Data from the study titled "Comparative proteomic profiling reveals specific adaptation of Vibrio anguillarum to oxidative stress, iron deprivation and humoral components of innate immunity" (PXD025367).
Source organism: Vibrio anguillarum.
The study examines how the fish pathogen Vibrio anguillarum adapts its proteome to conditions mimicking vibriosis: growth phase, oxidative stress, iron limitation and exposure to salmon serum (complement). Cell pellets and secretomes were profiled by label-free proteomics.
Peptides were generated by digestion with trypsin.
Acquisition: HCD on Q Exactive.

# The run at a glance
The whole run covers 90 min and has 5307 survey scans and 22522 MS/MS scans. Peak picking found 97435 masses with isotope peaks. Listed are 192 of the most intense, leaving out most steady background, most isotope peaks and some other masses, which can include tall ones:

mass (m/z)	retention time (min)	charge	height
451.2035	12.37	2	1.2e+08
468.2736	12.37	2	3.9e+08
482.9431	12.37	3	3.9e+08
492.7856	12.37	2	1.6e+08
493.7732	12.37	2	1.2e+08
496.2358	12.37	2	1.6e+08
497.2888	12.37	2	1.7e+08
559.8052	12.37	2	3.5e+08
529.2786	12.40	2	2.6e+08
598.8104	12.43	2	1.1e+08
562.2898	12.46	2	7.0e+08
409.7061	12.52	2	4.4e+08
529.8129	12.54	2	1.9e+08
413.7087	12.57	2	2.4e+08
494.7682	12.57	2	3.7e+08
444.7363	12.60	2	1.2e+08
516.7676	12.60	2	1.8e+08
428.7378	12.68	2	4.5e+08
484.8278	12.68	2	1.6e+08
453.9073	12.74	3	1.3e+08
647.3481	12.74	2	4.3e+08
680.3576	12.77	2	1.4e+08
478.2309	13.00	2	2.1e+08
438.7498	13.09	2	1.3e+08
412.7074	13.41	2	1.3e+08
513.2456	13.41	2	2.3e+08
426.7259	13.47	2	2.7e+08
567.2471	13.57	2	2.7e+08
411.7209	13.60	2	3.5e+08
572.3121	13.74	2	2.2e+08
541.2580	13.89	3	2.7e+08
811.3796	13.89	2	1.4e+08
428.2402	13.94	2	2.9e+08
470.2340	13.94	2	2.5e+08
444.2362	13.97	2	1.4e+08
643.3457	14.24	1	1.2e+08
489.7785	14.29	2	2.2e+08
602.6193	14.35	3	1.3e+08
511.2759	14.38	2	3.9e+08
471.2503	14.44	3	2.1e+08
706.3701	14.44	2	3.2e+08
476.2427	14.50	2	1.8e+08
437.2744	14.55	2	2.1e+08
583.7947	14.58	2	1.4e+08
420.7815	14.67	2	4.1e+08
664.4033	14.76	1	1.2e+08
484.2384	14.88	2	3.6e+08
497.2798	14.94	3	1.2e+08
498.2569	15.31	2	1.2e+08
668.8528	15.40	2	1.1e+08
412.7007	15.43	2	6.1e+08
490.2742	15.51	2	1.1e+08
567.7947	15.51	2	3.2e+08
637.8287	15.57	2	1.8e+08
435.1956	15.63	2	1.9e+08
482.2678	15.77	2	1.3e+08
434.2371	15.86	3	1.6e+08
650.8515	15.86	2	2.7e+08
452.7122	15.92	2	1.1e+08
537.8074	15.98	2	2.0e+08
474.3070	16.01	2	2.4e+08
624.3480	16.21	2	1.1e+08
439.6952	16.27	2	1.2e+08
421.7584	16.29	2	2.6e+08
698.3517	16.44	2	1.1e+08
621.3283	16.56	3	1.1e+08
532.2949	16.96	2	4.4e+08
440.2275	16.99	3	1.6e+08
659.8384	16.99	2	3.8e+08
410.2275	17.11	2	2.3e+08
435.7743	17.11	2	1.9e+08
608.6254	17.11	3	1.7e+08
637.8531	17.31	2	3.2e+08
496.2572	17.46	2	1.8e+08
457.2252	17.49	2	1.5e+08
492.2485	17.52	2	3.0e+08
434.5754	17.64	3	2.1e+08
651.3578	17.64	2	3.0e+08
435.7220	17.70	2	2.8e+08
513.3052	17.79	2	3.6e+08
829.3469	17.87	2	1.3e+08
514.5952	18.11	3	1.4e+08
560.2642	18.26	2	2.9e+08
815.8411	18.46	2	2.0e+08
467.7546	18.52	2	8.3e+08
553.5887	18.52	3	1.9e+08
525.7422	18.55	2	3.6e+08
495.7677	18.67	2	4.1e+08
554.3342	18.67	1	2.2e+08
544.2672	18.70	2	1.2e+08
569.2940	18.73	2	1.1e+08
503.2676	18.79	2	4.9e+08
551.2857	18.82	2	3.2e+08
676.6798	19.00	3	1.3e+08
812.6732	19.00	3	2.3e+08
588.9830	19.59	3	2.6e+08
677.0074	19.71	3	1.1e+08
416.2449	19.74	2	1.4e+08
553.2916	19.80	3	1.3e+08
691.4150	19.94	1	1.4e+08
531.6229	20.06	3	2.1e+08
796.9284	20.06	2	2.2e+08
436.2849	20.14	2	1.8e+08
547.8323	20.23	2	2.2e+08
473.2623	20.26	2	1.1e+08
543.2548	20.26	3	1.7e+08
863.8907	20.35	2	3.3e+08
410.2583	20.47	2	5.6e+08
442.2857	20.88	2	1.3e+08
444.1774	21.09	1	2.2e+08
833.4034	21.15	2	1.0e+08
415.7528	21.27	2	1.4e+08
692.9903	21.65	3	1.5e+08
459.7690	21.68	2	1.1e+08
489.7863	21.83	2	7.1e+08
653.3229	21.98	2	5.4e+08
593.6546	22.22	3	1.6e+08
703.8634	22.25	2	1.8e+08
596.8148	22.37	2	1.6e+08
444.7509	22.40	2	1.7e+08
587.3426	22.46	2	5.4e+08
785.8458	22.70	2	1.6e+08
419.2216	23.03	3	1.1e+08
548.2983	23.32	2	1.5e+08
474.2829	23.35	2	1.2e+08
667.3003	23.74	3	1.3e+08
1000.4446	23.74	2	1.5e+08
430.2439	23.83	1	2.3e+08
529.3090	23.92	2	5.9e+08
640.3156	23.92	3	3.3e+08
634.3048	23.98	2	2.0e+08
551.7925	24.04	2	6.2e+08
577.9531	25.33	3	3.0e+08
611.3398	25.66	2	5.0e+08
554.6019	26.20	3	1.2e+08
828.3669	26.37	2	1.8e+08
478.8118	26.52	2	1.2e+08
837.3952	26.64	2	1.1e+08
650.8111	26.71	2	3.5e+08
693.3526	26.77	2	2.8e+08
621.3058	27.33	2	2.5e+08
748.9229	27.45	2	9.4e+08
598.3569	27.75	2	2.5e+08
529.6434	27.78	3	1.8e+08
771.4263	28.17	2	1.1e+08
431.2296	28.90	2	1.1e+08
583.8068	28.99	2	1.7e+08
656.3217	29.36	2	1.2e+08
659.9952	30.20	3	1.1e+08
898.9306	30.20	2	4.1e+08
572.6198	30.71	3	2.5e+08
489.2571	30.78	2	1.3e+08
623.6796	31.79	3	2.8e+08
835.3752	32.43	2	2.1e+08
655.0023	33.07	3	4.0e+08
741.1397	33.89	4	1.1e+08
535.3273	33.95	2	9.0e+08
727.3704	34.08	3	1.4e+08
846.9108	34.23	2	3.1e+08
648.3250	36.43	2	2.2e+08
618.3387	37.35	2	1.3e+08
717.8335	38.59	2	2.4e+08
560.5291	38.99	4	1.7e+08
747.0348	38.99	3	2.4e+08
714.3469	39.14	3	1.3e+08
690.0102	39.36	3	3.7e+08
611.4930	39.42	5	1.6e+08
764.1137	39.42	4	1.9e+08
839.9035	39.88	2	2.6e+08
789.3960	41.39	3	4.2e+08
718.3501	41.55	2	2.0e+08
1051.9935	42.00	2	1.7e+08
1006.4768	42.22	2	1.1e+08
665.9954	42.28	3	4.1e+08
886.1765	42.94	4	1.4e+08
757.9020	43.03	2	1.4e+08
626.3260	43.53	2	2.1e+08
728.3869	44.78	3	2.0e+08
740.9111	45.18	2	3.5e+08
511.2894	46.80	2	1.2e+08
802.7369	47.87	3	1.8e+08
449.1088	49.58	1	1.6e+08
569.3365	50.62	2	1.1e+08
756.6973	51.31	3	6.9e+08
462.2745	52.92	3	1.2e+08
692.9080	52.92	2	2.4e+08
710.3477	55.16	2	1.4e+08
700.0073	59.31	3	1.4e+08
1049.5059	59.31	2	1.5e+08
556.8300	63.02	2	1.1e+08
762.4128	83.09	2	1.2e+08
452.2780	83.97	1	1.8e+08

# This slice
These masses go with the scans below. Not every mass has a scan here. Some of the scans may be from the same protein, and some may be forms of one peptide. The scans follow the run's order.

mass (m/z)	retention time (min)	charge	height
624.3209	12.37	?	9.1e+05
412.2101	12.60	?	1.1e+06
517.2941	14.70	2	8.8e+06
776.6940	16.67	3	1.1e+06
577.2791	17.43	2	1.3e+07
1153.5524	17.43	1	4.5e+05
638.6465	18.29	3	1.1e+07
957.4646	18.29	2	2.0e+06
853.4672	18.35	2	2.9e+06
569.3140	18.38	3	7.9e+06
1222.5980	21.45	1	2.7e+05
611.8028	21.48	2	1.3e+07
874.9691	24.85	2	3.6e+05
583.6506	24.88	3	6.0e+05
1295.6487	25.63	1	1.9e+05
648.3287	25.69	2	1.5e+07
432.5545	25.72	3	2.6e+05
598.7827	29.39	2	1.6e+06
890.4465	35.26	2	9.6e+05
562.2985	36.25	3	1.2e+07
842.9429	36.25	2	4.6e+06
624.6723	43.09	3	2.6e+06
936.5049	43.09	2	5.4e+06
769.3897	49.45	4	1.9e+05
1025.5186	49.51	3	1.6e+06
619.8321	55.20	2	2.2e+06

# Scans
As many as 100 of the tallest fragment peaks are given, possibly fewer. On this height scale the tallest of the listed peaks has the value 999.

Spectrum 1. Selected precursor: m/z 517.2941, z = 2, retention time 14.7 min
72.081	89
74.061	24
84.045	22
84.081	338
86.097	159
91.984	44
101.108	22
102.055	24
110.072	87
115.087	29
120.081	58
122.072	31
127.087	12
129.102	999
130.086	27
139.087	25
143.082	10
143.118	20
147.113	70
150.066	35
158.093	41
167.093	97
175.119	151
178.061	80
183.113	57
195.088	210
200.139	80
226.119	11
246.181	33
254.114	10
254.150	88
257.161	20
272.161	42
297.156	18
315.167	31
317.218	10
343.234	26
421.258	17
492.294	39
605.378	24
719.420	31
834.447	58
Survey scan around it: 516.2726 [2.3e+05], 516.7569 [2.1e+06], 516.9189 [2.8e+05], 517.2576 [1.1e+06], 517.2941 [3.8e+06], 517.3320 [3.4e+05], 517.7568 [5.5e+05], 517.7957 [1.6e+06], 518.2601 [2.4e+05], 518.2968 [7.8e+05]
Peak assignments: 72.081: Imm-V | 84.081: Imm-K-NH3 | 86.097: Imm-L/I | 101.108: Imm-K | 120.081: Imm-F | 158.093: y1-NH3 | 175.119: y1 | 183.113: b2-NH3 | 200.139: b2 | 257.161: y2-NH3 | 297.156: b3-H2O | 315.167: b3 | 421.258: y3 | 492.294: y4 | 605.378: y5 | 719.420: y6 | 834.447: y7
Best hit: AKDNLAFVR
Match confidence: very strong
Source protein: Outer membrane protein TolC (tolC, A0AAW4AV72)

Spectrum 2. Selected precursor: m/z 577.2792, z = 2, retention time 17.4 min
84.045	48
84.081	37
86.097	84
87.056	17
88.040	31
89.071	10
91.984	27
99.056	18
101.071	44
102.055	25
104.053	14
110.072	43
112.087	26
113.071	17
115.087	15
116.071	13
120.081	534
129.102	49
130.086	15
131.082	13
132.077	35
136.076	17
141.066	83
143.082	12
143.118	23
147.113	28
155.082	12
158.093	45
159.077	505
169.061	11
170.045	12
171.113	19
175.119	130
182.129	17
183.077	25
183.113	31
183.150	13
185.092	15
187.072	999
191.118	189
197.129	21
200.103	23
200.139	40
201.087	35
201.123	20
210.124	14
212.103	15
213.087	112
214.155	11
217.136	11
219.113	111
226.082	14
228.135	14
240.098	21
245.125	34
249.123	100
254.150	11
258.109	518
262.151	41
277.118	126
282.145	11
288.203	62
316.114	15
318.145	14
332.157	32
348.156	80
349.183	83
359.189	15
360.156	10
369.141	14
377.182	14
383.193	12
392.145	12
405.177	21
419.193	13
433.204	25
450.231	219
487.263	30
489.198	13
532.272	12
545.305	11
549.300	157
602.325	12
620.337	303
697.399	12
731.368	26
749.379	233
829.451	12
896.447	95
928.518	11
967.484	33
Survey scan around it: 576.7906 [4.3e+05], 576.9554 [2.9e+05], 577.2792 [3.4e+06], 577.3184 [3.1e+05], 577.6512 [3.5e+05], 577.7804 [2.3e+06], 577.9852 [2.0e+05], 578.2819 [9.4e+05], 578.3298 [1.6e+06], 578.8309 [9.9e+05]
Peak assignments: 84.045: Imm-E-H2O | 88.040: a1 | 102.055: Imm-E | 112.087: Imm-R-NH3 | 115.087: AA-CO internal | 120.081: Imm-F | 143.082: AA internal | 143.118: AV-CO internal | 158.093: y1-NH3 | 159.077: a2 | 169.061: b2-H2O | 171.113: AV internal | 175.119: y1 | 183.077: EA-H2O internal | 183.113: VT-H2O internal | 187.072: b2 | 191.118: AF-CO internal | 201.087: EA internal | 201.123: VT internal | 219.113: AF internal | 240.098: b3-H2O | 245.125: y2-NH3 | 249.123: FE-CO internal | 258.109: b3 | 262.151: y2 | 277.118: FE internal | 332.157: y3-NH3 | 348.156: AFE internal | 349.183: y3 | 377.182: a4 | 405.177: b4 | 419.193: AAFE internal | 433.204: y4-NH3 | 450.231: y4 | 532.272: y5-NH3 | 549.300: y5 | 602.325: y6-H2O | 620.337: y6 | 731.368: y7-H2O | 749.379: y7 | 896.447: y8 | 967.484: y9
Best hit: DAAFEAVTSSR
Match confidence: very strong
Source protein: Outer membrane protein TolC (tolC, A0AAW4AV72)

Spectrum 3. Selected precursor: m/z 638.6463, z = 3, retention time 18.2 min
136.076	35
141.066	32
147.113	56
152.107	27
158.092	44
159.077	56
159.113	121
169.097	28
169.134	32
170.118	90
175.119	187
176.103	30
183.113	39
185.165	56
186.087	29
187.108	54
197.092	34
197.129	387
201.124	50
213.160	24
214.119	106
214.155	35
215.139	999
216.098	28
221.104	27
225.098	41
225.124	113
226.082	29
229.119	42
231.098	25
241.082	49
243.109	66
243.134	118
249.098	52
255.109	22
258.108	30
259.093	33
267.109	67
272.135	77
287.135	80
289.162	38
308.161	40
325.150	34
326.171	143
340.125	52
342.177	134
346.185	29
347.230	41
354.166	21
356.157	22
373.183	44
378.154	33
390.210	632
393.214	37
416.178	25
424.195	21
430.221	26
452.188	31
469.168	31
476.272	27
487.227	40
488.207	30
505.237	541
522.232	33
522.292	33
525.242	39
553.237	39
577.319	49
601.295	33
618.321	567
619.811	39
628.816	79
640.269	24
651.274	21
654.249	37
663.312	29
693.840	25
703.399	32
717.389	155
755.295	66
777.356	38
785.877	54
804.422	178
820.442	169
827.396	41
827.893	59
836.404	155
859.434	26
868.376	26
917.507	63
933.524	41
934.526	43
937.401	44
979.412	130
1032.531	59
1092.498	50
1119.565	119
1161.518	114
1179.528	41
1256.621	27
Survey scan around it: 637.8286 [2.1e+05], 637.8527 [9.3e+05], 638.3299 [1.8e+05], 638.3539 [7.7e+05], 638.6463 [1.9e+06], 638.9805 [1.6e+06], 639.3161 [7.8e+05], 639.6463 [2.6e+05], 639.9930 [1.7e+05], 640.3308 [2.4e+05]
Peak assignments: 141.066: TG-H2O internal | 158.092: y1-NH3 | 159.077: TG internal | 159.113: SV-CO internal | 169.097: SV-H2O internal | 175.119: y1 | 183.113: LS-H2O internal | 185.165: VL-CO internal | 186.087: GQ internal | 187.108: SV internal | 201.124: LS internal | 213.160: VL internal | 215.139: a2 | 216.098: TN internal | 225.098: HS internal | 225.124: b2-H2O | 229.119: DL internal | 243.134: b2 | 249.098: EH-H2O internal | 258.108: QE internal | 267.109: EH internal | 272.135: y2-NH3 | 287.135: TGQ internal | 289.162: y2 | 326.171: b3-H2O | 340.125: HSD internal | 373.183: y3-NH3 | 390.210: y3 | 416.178: TGQE internal | 452.188: GQEH internal | 469.168: EHSD internal | 487.227: y4-H2O | 488.207: y4-NH3 | 505.237: y4 | 601.295: y5-NH3 | 618.321: y5 | 619.811: y11-H2O 2+ | 628.816: y11 2+ | 717.389: y6 | 777.356: b7-H2O | 785.877: y14 2+ | 804.422: y7 | 827.396: y15-H2O 2+ | 827.893: y15-NH3 2+ | 836.404: y15 2+ | 917.507: y8 | 979.412: b9-H2O | 1032.531: y9 | 1092.498: b10-H2O | 1119.565: y10 | 1179.528: b11-H2O | 1256.621: y11
Best hit: EITGQEHSDLSVLDTNR
Match confidence: very strong
Source protein: Outer membrane protein TolC (tolC, A0AAW4AV72)
Probably mixed in: VNQIGSVTESIK [z=2] - 147.113: y1 | 214.119: b2 | 342.177: b3 | 347.230: y3 | 476.272: y4 | 577.319: y5 | 820.442: y8 | 933.524: y9

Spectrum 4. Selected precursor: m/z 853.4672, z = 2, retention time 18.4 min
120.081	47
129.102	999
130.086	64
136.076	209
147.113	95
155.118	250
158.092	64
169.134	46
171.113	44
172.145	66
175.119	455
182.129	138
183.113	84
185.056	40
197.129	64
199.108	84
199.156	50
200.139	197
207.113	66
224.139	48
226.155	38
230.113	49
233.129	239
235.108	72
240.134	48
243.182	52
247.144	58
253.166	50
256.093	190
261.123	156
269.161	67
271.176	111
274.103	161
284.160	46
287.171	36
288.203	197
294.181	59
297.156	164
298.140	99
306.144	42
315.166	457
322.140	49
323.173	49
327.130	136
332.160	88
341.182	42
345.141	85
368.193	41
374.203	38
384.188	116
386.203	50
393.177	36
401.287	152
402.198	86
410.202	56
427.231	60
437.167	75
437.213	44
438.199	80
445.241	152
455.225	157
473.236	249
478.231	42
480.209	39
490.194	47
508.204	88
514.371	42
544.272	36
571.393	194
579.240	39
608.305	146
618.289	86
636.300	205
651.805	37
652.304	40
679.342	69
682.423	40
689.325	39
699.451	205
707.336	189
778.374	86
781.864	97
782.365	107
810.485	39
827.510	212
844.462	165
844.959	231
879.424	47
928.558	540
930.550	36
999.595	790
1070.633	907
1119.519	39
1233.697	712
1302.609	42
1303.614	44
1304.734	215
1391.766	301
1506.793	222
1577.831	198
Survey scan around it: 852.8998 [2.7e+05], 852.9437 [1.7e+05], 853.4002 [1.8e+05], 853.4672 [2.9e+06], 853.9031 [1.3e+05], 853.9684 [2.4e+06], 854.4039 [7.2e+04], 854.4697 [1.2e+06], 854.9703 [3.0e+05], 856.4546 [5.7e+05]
Peak assignments: 136.076: Imm-Y | 158.092: y1-NH3 | 171.113: GL internal | 172.145: a2 | 175.119: y1 | 182.129: b2-H2O | 183.113: b2-NH3 | 200.139: b2 | 207.113: AY-CO internal | 230.113: TQ internal | 235.108: AY internal | 256.093: ADS-H2O internal | 271.176: y2-NH3 | 274.103: ADS internal | 287.171: a3 | 288.203: y2 | 297.156: b3-H2O | 298.140: b3-NH3 | 306.144: AYA internal | 315.166: b3 | 322.140: SAY internal | 345.141: ADSA internal | 374.203: a4 | 384.188: b4-H2O | 393.177: SAYA internal | 401.287: y3 | 402.198: b4 | 427.231: QQGL internal | 437.167: DSAY internal | 445.241: a5 | 455.225: b5-H2O | 473.236: b5 | 514.371: y4 | 571.393: y5 | 608.305: a6 | 618.289: b6-H2O | 636.300: b6 | 679.342: a7 | 682.423: y6-NH3 | 689.325: b7-H2O | 699.451: y6 | 707.336: b7 | 778.374: b8 | 810.485: y7-NH3 | 827.510: y7 | 844.462: prec-H2O 2+ | 844.959: prec-NH3 2+ | 879.424: b9 | 928.558: y8 | 999.595: y9 | 1070.633: y10 | 1233.697: y11 | 1304.734: y12 | 1391.766: y13 | 1506.793: y14 | 1577.831: y15
Best hit: KADSAYAATQQGLILR
Match confidence: very strong
Source protein: Outer membrane protein TolC (tolC, A0AAW4AV72)

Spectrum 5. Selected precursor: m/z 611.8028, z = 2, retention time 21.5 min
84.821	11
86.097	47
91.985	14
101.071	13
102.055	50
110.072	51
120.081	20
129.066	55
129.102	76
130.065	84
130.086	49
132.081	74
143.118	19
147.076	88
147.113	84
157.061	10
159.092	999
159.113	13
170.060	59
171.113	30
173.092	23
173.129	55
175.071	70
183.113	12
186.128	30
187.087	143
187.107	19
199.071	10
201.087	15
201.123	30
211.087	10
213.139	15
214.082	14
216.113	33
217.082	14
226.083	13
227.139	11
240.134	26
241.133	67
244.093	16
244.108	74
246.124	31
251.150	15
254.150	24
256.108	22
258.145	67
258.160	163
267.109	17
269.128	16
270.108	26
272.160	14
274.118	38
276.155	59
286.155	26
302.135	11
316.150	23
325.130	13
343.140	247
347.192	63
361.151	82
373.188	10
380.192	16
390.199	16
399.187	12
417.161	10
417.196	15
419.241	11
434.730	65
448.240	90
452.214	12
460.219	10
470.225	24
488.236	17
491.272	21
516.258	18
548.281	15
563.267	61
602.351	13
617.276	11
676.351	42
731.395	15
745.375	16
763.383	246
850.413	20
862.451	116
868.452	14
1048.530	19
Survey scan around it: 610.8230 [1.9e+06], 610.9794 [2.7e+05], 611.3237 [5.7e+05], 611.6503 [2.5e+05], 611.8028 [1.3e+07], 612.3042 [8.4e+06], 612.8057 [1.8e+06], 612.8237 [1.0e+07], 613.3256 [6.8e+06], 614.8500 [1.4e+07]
Peak assignments: 86.097: Imm-L/I | 102.055: Imm-E | 129.102: y1-H2O | 130.086: y1-NH3 | 147.076: a2 | 147.113: y1 | 157.061: b2-H2O | 159.092: Imm-W | 159.113: VS-CO internal | 173.092: TA internal | 173.129: SL-CO internal | 175.071: b2 | 183.113: SL-H2O internal | 187.107: VS internal | 199.071: DT-H2O internal | 201.087: AE internal | 201.123: SL internal | 217.082: DT internal | 246.124: SW-CO internal | 256.108: SW-H2O internal | 258.145: y2-H2O | 258.160: WV-CO internal | 274.118: SW internal | 276.155: y2 | 286.155: WV internal | 302.135: TAE internal | 316.150: SLD internal | 343.140: b3-H2O | 347.192: y3 | 361.151: b3 | 373.188: y7-H2O 2+ | 417.161: DTAE internal | 417.196: SLDT internal | 448.240: y4 | 460.219: b4 | 516.258: y9-NH3 2+ | 563.267: y5 | 676.351: y6 | 745.375: y7-H2O | 763.383: y7 | 862.451: y8 | 1048.530: y9
Best hit: SSWVSLDTAEK
Match confidence: very strong
Source protein: Outer membrane protein TolC (tolC, A0AAW4AV72)

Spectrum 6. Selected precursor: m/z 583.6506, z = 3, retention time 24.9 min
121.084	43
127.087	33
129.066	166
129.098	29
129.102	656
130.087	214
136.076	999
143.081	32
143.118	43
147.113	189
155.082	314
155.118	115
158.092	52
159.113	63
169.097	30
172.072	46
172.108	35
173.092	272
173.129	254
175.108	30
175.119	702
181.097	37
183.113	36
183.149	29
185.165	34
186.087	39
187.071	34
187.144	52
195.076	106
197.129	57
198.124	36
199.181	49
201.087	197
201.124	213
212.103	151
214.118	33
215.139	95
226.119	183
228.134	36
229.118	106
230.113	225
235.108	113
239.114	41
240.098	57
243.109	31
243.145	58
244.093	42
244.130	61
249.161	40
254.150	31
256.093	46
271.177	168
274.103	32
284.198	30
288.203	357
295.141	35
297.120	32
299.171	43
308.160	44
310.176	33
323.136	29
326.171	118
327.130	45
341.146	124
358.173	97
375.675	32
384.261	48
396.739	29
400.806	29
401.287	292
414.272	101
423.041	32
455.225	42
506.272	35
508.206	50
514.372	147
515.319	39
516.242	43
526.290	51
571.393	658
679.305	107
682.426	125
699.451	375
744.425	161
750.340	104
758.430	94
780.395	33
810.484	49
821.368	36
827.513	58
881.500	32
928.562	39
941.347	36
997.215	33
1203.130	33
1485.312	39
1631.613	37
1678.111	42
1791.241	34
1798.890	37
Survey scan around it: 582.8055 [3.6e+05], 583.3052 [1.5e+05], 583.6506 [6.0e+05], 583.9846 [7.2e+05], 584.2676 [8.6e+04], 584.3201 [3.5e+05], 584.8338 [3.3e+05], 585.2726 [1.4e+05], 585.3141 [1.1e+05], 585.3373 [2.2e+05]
Relative to scan 4, the neutral mass is about 43.01 Da heavier. Recurring here: scan 4's y1, y2, y3, y4, y5, y6, y7 and y8. Shifted by that mass: scan 4's b2 to 243.145, b3 to 358.173, b5 to 516.242, b6 to 679.305, b7 to 750.340.
Peak assignments: 136.076: Imm-Y | 143.081: AA internal | 155.082: AT-H2O internal | 158.092: y1-NH3 | 172.108: b1 | 173.092: AT internal | 175.119: y1 | 186.087: QG internal | 187.071: AD internal | 212.103: TQ-H2O internal | 226.119: b2-NH3 | 230.113: TQ internal | 235.108: AY internal | 243.145: b2 | 244.130: AAT internal | 256.093: ADS-H2O internal | 271.177: y2-NH3 | 274.103: ADS internal | 284.198: GLI internal | 288.203: y2 | 299.171: QGL internal | 341.146: b3-NH3 | 358.173: b3 | 375.675: b7 2+ | 384.261: y3-NH3 | 401.287: y3 | 514.372: y4 | 516.242: b5 | 571.393: y5 | 679.305: b6 | 682.426: y6-NH3 | 699.451: y6 | 750.340: b7 | 810.484: y7-NH3 | 827.513: y7 | 928.562: y8
Best hit: [+43.0058]-KADSAYAATQQGLILR
Match confidence: strong
Source protein: Outer membrane protein TolC (tolC, A0AAW4AV72)

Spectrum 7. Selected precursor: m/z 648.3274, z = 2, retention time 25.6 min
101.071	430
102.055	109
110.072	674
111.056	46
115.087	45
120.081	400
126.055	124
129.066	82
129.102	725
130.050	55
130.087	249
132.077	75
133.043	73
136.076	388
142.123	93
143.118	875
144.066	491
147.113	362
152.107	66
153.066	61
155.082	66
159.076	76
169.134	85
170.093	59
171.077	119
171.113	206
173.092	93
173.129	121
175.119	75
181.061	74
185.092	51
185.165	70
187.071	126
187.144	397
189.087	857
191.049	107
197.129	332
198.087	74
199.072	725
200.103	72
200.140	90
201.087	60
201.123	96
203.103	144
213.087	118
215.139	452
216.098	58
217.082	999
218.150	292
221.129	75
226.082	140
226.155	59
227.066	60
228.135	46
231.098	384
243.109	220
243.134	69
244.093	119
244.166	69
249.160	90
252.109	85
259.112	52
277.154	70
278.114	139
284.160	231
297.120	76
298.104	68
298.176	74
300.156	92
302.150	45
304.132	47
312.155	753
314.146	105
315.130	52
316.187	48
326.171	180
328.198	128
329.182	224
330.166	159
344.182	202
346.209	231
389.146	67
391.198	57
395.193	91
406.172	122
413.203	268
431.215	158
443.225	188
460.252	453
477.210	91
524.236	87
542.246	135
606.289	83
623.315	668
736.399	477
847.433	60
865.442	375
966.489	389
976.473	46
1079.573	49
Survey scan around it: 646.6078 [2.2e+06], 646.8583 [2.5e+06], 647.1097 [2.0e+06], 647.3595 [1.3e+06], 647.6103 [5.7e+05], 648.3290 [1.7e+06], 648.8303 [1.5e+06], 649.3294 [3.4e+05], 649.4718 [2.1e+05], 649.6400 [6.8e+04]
Peak assignments: 101.071: Imm-Q | 102.055: Imm-E | 129.102: y1-H2O | 130.087: y1-NH3 | 136.076: Imm-Y | 147.113: y1 | 187.144: TL-CO internal | 189.087: a2 | 197.129: TL-H2O internal | 199.072: b2-H2O | 200.103: QA internal | 200.140: y2-H2O | 201.123: y2-NH3 | 203.103: TE-CO internal | 213.087: TE-H2O internal | 215.139: TL internal | 217.082: b2 | 218.150: y2 | 231.098: TE internal | 243.109: NQ internal | 243.134: EI internal | 249.160: IY-CO internal | 277.154: IY internal | 278.114: YN internal | 298.176: TLT-H2O internal | 314.146: NQA internal | 316.187: TLT internal | 326.171: LTE-H2O internal | 328.198: y3-H2O | 329.182: y3-NH3 | 330.166: b3 | 344.182: LTE internal | 346.209: y3 | 391.198: IYN internal | 406.172: YNQ internal | 413.203: b4-H2O | 431.215: b4 | 443.225: y4-NH3 | 460.252: y4 | 477.210: YNQA internal | 542.246: b5-H2O | 606.289: y5-NH3 | 623.315: y5 | 736.399: y6 | 847.433: y7-H2O | 865.442: y7 | 966.489: y8 | 1079.573: y9
Best hit: DTLTEIYNQAK
Match confidence: very strong
Source protein: Outer membrane protein TolC (tolC, A0AAW4AV72)

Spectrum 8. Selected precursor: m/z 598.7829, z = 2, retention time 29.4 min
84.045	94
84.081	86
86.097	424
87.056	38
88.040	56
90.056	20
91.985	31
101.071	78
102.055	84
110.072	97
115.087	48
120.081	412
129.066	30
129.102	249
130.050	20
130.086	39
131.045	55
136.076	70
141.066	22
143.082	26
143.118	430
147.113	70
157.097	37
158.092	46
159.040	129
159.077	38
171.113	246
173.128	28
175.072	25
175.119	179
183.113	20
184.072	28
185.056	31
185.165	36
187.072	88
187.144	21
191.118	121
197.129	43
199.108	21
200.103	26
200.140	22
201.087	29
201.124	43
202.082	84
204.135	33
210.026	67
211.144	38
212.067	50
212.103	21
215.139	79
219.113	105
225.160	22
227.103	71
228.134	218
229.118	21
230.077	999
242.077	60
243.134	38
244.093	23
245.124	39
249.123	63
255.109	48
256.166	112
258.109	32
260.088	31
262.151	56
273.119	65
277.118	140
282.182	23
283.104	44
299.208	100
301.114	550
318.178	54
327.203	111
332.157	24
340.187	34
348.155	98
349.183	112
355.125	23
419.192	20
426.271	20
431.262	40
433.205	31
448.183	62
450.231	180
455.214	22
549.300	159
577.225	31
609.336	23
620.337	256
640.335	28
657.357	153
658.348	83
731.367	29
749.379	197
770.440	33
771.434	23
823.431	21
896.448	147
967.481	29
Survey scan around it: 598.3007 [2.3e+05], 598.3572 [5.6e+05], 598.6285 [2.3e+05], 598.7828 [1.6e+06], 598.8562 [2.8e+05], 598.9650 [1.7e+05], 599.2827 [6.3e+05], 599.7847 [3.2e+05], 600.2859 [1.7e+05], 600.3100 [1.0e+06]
Compared with scan 2, the neutral mass is about 43.01 Da heavier. The peaks in common include that scan's y2, y3, y4, y5, y6, y7, y8 and y9. Moved by the same mass: scan 2's b2 to 230.077, b3 to 301.114, b4 to 448.183.
Peak assignments: 84.045: Imm-E-H2O | 88.040: Imm-D | 102.055: Imm-E | 115.087: AA-CO internal | 120.081: Imm-F | 131.045: a1 | 143.082: AA internal | 143.118: AV-CO internal | 158.092: y1-NH3 | 159.040: b1 | 171.113: AV internal | 173.128: VT-CO internal | 175.072: SS internal | 175.119: y1 | 183.113: VT-H2O internal | 191.118: AF-CO internal | 201.087: EA internal | 201.124: VT internal | 202.082: a2 | 212.067: b2-H2O | 219.113: AF internal | 230.077: b2 | 245.124: y2-NH3 | 249.123: FE-CO internal | 262.151: y2 | 273.119: a3 | 277.118: FE internal | 283.104: b3-H2O | 301.114: b3 | 332.157: y3-NH3 | 348.155: AFE internal | 349.183: y3 | 419.192: AAFE internal | 433.205: y4-NH3 | 448.183: b4 | 450.231: y4 | 549.300: y5 | 577.225: b5 | 620.337: y6 | 731.367: y7-H2O | 749.379: y7 | 896.448: y8 | 967.481: y9
Best hit: [+43.0058]-DAAFEAVTSSR
Match confidence: strong
Source protein: Outer membrane protein TolC (tolC, A0AAW4AV72)

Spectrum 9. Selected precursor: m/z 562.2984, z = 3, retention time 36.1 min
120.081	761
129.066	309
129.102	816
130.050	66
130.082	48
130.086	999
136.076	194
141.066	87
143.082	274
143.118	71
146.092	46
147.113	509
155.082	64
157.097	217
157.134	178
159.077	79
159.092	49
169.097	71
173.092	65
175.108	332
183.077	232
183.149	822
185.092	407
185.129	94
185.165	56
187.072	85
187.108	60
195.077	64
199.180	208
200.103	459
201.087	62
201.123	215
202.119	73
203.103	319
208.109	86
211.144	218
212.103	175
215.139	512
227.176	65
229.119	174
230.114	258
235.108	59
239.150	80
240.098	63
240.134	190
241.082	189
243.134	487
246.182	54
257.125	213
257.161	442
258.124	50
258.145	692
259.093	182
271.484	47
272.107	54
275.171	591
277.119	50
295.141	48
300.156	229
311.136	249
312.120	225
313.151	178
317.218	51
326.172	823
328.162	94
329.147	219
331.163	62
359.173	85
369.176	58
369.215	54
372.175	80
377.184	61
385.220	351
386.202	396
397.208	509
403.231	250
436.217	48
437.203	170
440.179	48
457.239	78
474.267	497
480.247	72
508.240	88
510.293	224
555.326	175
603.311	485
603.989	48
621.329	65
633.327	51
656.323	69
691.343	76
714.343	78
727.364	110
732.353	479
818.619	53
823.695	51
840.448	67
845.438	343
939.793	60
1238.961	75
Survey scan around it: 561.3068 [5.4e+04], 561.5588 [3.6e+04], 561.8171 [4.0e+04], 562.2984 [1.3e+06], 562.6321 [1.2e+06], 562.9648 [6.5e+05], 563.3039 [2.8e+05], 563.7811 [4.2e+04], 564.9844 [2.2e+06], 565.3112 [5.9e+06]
Peak assignments: 129.102: y1-H2O | 130.086: y1-NH3 | 147.113: y1 | 175.108: a2 | 185.092: b2-H2O | 202.119: y3 2+ | 203.103: b2 | 257.161: y2-H2O | 258.145: y2-NH3 | 275.171: y2 | 300.156: IDA internal | 311.136: EAQ-H2O internal | 313.151: b3-H2O | 326.172: PID internal | 328.162: AQQ internal | 329.147: EAQ internal | 331.163: b3 | 372.175: LEE internal | 385.220: y3-H2O | 386.202: y3-NH3 | 397.208: PIDA internal | 403.231: y3 | 457.239: y4-NH3 | 474.267: y4 | 510.293: PIDAL internal | 603.311: y5 | 656.323: b6 | 714.343: y6-H2O | 727.364: b7 | 732.353: y6 | 840.448: b8 | 845.438: y7
Best hit: TTQPIDALLEEAQQK
Match confidence: very strong
Source protein: Outer membrane protein TolC (tolC, A0AAW4AV72)

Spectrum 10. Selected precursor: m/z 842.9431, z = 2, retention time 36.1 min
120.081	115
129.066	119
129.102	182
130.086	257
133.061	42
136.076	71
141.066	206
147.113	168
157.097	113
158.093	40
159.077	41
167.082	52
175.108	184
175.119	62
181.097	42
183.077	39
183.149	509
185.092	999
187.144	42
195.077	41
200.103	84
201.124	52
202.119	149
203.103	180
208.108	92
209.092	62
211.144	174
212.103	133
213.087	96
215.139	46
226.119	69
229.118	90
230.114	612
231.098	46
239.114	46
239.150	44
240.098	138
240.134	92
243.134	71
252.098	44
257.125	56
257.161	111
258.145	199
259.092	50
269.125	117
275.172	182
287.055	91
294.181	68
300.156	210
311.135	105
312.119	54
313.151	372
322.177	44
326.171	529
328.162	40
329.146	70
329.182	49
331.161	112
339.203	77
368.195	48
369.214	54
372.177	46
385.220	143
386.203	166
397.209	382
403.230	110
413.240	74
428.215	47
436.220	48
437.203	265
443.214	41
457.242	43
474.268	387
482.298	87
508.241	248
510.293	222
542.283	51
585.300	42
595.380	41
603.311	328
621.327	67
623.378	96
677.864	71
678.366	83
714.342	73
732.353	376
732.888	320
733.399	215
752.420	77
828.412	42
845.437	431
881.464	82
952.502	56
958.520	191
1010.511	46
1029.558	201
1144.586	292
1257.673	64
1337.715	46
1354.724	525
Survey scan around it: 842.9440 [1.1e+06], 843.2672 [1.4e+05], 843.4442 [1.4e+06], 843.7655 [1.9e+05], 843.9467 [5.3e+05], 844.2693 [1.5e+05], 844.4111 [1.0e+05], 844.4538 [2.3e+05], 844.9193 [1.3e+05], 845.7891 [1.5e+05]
The same neutral mass as scan 9, at another charge and at about the same time. Shared peaks include scan 9's b3, y1, y2, y3, y4, y5, y6 and y7.
Peak assignments: 129.102: y1-H2O | 130.086: y1-NH3 | 147.113: y1 | 175.108: a2 | 183.149: PI-CO internal | 185.092: b2-H2O | 200.103: AQ internal | 201.124: ID-CO internal | 202.119: TQ-CO internal | 203.103: b2 | 211.144: PI internal | 212.103: TQ-H2O internal | 215.139: LE-CO internal | 226.119: QP internal | 229.118: ID internal | 230.114: TQ internal | 231.098: EE-CO internal | 243.134: LE internal | 257.125: QQ internal | 257.161: y2-H2O | 258.145: y2-NH3 | 259.092: EE internal | 275.172: y2 | 300.156: IDA internal | 311.135: EAQ-H2O internal | 313.151: b3-H2O | 326.171: PID internal | 328.162: AQQ internal | 329.146: EAQ internal | 331.161: b3 | 339.203: QPI internal | 372.177: LEE internal | 385.220: y3-H2O | 386.203: y3-NH3 | 397.209: PIDA internal | 403.230: y3 | 413.240: IDAL internal | 428.215: b4 | 443.214: LEEA internal | 457.242: y4-NH3 | 474.268: y4 | 510.293: PIDAL internal | 585.300: y5-H2O | 603.311: y5 | 623.378: PIDALL internal | 677.864: y12 2+ | 678.366: y12 2+ iso1 | 714.342: y6-H2O | 732.353: y6 | 732.888: y13-H2O 2+ | 828.412: y7-NH3 | 845.437: y7 | 958.520: y8 | 1029.558: y9 | 1144.586: y10 | 1257.673: y11 | 1354.724: y12
Best hit: TTQPIDALLEEAQQK
Match confidence: very strong
Source protein: Outer membrane protein TolC (tolC, A0AAW4AV72)

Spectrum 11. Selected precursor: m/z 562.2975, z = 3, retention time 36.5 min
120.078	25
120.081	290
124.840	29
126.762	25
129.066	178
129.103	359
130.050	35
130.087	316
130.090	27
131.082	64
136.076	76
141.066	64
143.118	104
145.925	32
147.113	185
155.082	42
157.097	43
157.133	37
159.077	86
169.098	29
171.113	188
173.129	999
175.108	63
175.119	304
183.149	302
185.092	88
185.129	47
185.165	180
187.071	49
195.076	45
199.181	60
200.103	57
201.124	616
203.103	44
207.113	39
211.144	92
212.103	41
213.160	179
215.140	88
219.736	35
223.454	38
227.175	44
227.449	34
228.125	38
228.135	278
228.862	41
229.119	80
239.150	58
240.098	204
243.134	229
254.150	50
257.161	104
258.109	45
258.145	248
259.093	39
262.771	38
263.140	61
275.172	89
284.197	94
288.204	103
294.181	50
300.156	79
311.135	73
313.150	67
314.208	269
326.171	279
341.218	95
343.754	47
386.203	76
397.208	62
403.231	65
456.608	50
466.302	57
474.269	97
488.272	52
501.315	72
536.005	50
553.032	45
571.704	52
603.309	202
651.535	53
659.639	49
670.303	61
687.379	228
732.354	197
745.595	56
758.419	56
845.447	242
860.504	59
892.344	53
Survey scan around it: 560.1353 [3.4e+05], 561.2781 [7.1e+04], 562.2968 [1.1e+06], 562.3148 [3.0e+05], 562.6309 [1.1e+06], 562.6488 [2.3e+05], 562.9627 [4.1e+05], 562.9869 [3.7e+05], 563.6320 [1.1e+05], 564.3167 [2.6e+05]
The same neutral mass as scan 10, in a different charge state and at about the same time. Recurring here: scan 10's b2, y1, y2, y3, y4, y5 and y6.
Peak assignments: 129.103: y1-H2O | 130.087: y1-NH3 | 147.113: y1 | 175.108: a2 | 185.092: b2-H2O | 203.103: b2 | 257.161: y2-H2O | 258.145: y2-NH3 | 275.172: y2 | 313.150: b3-H2O | 386.203: y3-NH3 | 403.231: y3 | 474.269: y4 | 603.309: y5 | 732.354: y6
Best hit: TTQPIDALLEEAQQK
Match confidence: very strong
Source protein: Outer membrane protein TolC (tolC, A0AAW4AV72)

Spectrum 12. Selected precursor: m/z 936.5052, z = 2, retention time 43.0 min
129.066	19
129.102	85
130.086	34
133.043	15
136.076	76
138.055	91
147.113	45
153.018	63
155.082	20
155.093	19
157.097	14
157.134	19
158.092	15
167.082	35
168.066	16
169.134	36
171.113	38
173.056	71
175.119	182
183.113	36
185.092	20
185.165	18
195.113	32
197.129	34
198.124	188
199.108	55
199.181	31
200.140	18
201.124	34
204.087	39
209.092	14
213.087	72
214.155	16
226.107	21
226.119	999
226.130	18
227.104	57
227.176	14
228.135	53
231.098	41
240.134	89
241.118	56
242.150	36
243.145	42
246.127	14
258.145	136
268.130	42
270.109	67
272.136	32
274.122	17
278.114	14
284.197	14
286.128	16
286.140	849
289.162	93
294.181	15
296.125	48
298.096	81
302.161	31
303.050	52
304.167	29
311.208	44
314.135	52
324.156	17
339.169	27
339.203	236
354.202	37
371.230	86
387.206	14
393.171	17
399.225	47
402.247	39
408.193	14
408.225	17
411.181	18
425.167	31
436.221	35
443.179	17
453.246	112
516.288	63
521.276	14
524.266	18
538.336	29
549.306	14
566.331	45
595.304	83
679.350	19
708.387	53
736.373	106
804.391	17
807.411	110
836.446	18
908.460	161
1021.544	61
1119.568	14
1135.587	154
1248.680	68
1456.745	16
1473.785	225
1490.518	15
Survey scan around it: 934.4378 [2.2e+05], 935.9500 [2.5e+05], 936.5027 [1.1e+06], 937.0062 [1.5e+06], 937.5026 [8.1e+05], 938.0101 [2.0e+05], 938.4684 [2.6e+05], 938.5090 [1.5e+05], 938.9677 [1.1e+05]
Peak assignments: 136.076: Imm-Y | 158.092: y1-NH3 | 173.056: b2 | 175.119: y1 | 258.145: a3 | 268.130: b3-H2O | 272.136: y2-NH3 | 286.140: b3 | 289.162: y2 | 339.203: LPQ internal | 371.230: a4 | 399.225: b4 | 402.247: y3 | 453.246: PQIN internal | 516.288: y4 | 566.331: PQINL internal | 679.350: y5 | 736.373: y6 | 807.411: y7 | 908.460: y8 | 1021.544: y9 | 1135.587: y10 | 1248.680: y11 | 1456.745: y13-NH3 | 1473.785: y13
Best hit: GDLLPQINLTAGYNINR
Match confidence: very strong
Source protein: Outer membrane protein TolC (tolC, A0AAW4AV72)

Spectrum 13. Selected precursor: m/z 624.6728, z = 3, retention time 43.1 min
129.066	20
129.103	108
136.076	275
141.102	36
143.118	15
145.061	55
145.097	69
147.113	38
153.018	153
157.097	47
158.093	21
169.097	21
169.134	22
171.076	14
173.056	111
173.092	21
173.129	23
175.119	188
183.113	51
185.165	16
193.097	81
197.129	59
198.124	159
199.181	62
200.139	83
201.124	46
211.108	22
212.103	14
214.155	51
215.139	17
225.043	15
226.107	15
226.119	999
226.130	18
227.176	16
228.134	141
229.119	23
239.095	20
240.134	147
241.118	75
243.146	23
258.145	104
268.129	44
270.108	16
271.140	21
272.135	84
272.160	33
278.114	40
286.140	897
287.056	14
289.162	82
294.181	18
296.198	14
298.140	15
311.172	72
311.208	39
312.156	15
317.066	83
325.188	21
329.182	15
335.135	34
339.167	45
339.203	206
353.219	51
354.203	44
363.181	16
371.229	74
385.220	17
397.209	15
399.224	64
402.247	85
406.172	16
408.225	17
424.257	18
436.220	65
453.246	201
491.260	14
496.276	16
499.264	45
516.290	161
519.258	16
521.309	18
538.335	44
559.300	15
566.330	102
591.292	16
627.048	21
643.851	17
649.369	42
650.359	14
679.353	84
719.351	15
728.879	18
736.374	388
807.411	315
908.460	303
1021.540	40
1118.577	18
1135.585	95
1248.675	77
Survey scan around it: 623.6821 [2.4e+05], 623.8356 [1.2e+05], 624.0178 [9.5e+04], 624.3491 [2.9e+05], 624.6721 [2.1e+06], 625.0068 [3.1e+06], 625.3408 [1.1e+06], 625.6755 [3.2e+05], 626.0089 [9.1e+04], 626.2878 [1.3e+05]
The same neutral mass as scan 12, at another charge and at about the same time. Recurring here: that scan's y4, y5, y6, y7, y8, y9, y10 and y11.
Peak assignments: 129.066: AG internal | 136.076: Imm-Y | 145.061: a2 | 145.097: TA-CO internal | 158.093: y1-NH3 | 173.056: b2 | 173.092: TA internal | 175.119: y1 | 197.129: LT-H2O internal | 198.124: PQ-CO internal | 199.181: LL-CO internal | 200.139: IN-CO internal | 201.124: DL-CO internal | 215.139: LT internal | 226.119: PQ internal | 227.176: LL internal | 228.134: IN internal | 229.119: DL internal | 258.145: a3 | 268.129: b3-H2O | 272.135: y2-NH3 | 278.114: YN internal | 286.140: b3 | 289.162: y2 | 311.172: NLT-H2O internal | 329.182: NLT internal | 335.135: GYN internal | 339.203: LPQ internal | 371.229: a4 | 385.220: y3-NH3 | 399.224: b4 | 402.247: y3 | 406.172: AGYN internal | 453.246: PQIN internal | 496.276: b5 | 499.264: y4-NH3 | 516.290: y4 | 566.330: PQINL internal | 679.353: y5 | 719.351: y6-NH3 | 728.879: y13-NH3 2+ | 736.374: y6 | 807.411: y7 | 908.460: y8 | 1021.540: y9 | 1135.585: y10 | 1248.675: y11
Best hit: GDLLPQINLTAGYNINR
Match confidence: very strong
Source protein: Outer membrane protein TolC (tolC, A0AAW4AV72)

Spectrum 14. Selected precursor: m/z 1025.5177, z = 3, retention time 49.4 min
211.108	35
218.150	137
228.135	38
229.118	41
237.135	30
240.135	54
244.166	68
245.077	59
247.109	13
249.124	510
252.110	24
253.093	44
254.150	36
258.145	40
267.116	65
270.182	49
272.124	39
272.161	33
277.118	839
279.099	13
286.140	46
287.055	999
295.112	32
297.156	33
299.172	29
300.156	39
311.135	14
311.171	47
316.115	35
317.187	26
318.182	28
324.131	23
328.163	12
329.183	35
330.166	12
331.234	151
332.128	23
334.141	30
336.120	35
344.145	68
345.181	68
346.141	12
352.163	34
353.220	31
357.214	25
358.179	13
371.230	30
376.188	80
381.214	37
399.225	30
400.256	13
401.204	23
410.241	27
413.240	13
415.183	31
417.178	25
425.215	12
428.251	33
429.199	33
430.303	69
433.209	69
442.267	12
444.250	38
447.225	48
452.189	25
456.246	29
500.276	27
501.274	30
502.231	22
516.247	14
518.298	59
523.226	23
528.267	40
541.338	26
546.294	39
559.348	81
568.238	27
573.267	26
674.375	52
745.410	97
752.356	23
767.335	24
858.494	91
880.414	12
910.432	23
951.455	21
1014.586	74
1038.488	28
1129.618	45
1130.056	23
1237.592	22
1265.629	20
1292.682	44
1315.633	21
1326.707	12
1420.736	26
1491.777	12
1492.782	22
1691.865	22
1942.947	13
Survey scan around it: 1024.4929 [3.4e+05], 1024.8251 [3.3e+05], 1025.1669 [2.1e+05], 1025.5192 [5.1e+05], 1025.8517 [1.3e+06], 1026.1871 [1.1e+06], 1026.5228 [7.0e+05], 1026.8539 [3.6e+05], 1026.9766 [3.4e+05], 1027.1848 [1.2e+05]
Peak assignments: 211.108: EV-H2O internal | 218.150: y2 | 229.118: EV internal | 237.135: VH internal | 240.135: GLS-H2O internal | 245.077: DE internal | 249.124: a2 | 253.093: HD internal | 254.150: LSA-H2O internal | 258.145: GLS internal | 270.182: VGL internal | 272.124: DGV internal | 272.161: LSA internal | 277.118: b2 | 279.099: YD internal | 286.140: EVG internal | 300.156: LAD internal | 316.115: ADE internal | 324.131: HDA internal | 328.163: QAQ internal | 329.183: GLSA internal | 330.166: ITD internal | 331.234: y3 | 336.120: YDG internal | 344.145: DEV internal | 352.163: DVH internal | 357.214: VGLS internal | 358.179: b3-H2O | 376.188: b3 | 399.225: EVGL internal | 401.204: AITD internal | 413.240: EVLA internal | 415.183: ADEV internal | 429.199: LADE internal | 430.303: y4 | 433.209: b4 | 452.189: HDAQ internal | 518.298: a5 | 541.338: y5-H2O | 546.294: b5 | 559.348: y5 | 674.375: y6 | 745.410: y7 | 858.494: y8 | 1014.586: y10 | 1129.618: y11 | 1292.682: y12 | 1420.736: y13 | 1491.777: y14 | 1942.947: y18
Best hit: FEVGLSAITDVHDAQAQYDGVLADEVLAK
Match confidence: very strong
Source protein: Outer membrane protein TolC (tolC, A0AAW4AV72)

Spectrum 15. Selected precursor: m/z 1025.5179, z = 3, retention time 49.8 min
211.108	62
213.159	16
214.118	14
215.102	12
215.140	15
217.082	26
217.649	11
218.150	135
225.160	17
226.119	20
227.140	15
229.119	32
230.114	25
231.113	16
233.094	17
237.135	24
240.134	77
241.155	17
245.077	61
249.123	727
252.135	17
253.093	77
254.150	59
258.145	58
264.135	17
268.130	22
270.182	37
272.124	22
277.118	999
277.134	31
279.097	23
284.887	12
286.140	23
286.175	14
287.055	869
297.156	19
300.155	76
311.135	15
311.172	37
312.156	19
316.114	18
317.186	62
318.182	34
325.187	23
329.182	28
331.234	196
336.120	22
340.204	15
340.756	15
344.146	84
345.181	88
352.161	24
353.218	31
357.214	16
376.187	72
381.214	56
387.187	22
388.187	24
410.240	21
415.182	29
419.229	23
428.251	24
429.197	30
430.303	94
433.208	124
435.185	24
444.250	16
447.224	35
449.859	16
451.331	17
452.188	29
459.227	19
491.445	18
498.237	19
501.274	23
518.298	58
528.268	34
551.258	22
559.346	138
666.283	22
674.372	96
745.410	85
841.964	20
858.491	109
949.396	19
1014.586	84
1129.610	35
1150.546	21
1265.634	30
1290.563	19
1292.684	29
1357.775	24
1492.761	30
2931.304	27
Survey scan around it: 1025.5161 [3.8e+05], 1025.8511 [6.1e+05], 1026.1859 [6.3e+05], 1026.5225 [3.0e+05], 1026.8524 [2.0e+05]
The same precursor as scan 14 and at about the same time. Recurring here: that scan's y4, y5, y6, y7, y8, y10, y11 and y12.
Peak assignments: 211.108: EV-H2O internal | 213.159: VL internal | 215.102: DV internal | 215.140: IT internal | 217.082: TD internal | 218.150: y2 | 229.119: EV internal | 237.135: VH internal | 240.134: GLS-H2O internal | 245.077: DE internal | 249.123: a2 | 253.093: HD internal | 258.145: GLS internal | 268.130: EVG-H2O internal | 270.182: VGL internal | 272.124: DGV internal | 277.118: b2 | 279.097: YD internal | 286.140: EVG internal | 286.175: AIT internal | 300.155: LAD internal | 316.114: ADE internal | 329.182: GLSA internal | 331.234: y3 | 336.120: YDG internal | 344.146: DEV internal | 352.161: DVH internal | 357.214: VGLS internal | 376.187: b3 | 415.182: ADEV internal | 429.197: LADE internal | 430.303: y4 | 433.208: b4 | 435.185: YDGV internal | 452.188: HDAQ internal | 559.346: y5 | 674.372: y6 | 745.410: y7 | 858.491: y8 | 1014.586: y10 | 1129.610: y11 | 1292.684: y12
Best hit: FEVGLSAITDVHDAQAQYDGVLADEVLAK
Match confidence: strong
Source protein: Outer membrane protein TolC (tolC, A0AAW4AV72)

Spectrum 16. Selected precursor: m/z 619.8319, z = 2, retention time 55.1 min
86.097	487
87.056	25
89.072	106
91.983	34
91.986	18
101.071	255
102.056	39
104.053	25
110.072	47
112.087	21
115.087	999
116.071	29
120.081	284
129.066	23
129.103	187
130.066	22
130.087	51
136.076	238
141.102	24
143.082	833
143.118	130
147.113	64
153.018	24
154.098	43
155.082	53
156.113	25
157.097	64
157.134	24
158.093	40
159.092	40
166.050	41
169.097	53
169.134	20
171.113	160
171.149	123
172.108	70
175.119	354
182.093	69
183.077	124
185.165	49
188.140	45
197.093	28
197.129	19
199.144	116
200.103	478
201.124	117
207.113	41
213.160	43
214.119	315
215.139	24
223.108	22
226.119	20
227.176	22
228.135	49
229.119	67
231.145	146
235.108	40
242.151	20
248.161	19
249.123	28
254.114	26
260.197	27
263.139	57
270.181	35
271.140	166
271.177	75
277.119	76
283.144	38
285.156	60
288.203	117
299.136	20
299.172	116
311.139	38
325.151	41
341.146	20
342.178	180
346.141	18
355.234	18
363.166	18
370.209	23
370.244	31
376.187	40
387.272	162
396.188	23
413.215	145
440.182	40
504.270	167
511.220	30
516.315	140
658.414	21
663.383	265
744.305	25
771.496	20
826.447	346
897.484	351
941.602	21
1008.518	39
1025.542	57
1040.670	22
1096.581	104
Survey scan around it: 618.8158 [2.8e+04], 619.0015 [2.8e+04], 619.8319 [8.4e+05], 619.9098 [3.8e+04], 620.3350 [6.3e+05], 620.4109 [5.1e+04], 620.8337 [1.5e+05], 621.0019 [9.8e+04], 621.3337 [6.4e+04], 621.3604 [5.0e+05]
Peak assignments: 86.097: Imm-L/I | 101.071: Imm-Q | 102.056: Imm-E | 112.087: Imm-R-NH3 | 115.087: a1 | 120.081: Imm-F | 136.076: Imm-Y | 143.082: b1 | 158.093: y1-NH3 | 172.108: AQ-CO internal | 175.119: y1 | 185.165: VL-CO internal | 200.103: AQ internal | 201.124: EV-CO internal | 207.113: AY-CO internal | 213.160: VL internal | 214.119: b2 | 229.119: EV internal | 235.108: AY internal | 249.123: FE-CO internal | 271.140: AQA internal | 271.177: y2-NH3 | 277.119: FE internal | 283.144: YF-CO internal | 288.203: y2 | 311.139: YF internal | 325.151: b3-NH3 | 342.178: b3 | 363.166: QAY internal | 370.244: y3-NH3 | 376.187: FEV internal | 387.272: y3 | 396.188: b4-NH3 | 413.215: b4 | 440.182: YFE internal | 504.270: y8-H2O 2+ | 511.220: AYFE internal | 516.315: y4 | 663.383: y5 | 826.447: y6 | 897.484: y7 | 1008.518: y8-NH3 | 1025.542: y8 | 1096.581: y9
Best hit: [+43.0058]-VAQAYFEVLR
Match confidence: strong
Source protein: Outer membrane protein TolC (tolC, A0AAW4AV72)

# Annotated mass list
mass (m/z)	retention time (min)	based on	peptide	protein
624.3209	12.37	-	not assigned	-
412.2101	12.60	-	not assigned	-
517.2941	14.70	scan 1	AKDNLAFVR	tolC
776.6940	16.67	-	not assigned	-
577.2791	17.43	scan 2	DAAFEAVTSSR	tolC
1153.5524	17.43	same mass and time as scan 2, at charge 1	DAAFEAVTSSR	tolC
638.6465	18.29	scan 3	EITGQEHSDLSVLDTNR	tolC
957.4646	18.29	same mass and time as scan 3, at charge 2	EITGQEHSDLSVLDTNR	tolC
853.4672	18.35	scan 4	KADSAYAATQQGLILR	tolC
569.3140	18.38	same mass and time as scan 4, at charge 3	KADSAYAATQQGLILR	tolC
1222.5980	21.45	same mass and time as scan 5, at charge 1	SSWVSLDTAEK	tolC
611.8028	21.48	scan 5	SSWVSLDTAEK	tolC
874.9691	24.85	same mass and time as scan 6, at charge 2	[+43.0058]-KADSAYAATQQGLILR	tolC
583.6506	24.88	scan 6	[+43.0058]-KADSAYAATQQGLILR	tolC
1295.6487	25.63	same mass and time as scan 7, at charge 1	DTLTEIYNQAK	tolC
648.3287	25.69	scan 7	DTLTEIYNQAK	tolC
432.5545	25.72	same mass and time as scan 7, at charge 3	DTLTEIYNQAK	tolC
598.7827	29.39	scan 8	[+43.0058]-DAAFEAVTSSR	tolC
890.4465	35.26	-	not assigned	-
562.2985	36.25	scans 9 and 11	TTQPIDALLEEAQQK	tolC
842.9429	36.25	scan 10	TTQPIDALLEEAQQK	tolC
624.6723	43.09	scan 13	GDLLPQINLTAGYNINR	tolC
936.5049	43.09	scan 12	GDLLPQINLTAGYNINR	tolC
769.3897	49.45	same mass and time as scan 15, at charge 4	FEVGLSAITDVHDAQAQYDGVLADEVLAK	tolC
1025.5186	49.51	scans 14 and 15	FEVGLSAITDVHDAQAQYDGVLADEVLAK	tolC
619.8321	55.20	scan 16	[+43.0058]-VAQAYFEVLR	tolC

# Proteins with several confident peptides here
- Scans 1, 2, 3, 4, 5, 6, 7, 8, 9, 10, 11, 12, 13, 14, 15 and 16: 10 peptides of Outer membrane protein TolC (tolC, A0AAW4AV72). These scans cover residues 23-33, 47-74, 99-109, 113-147, 164-192, 204-220 and 226-240 of its 435 residues.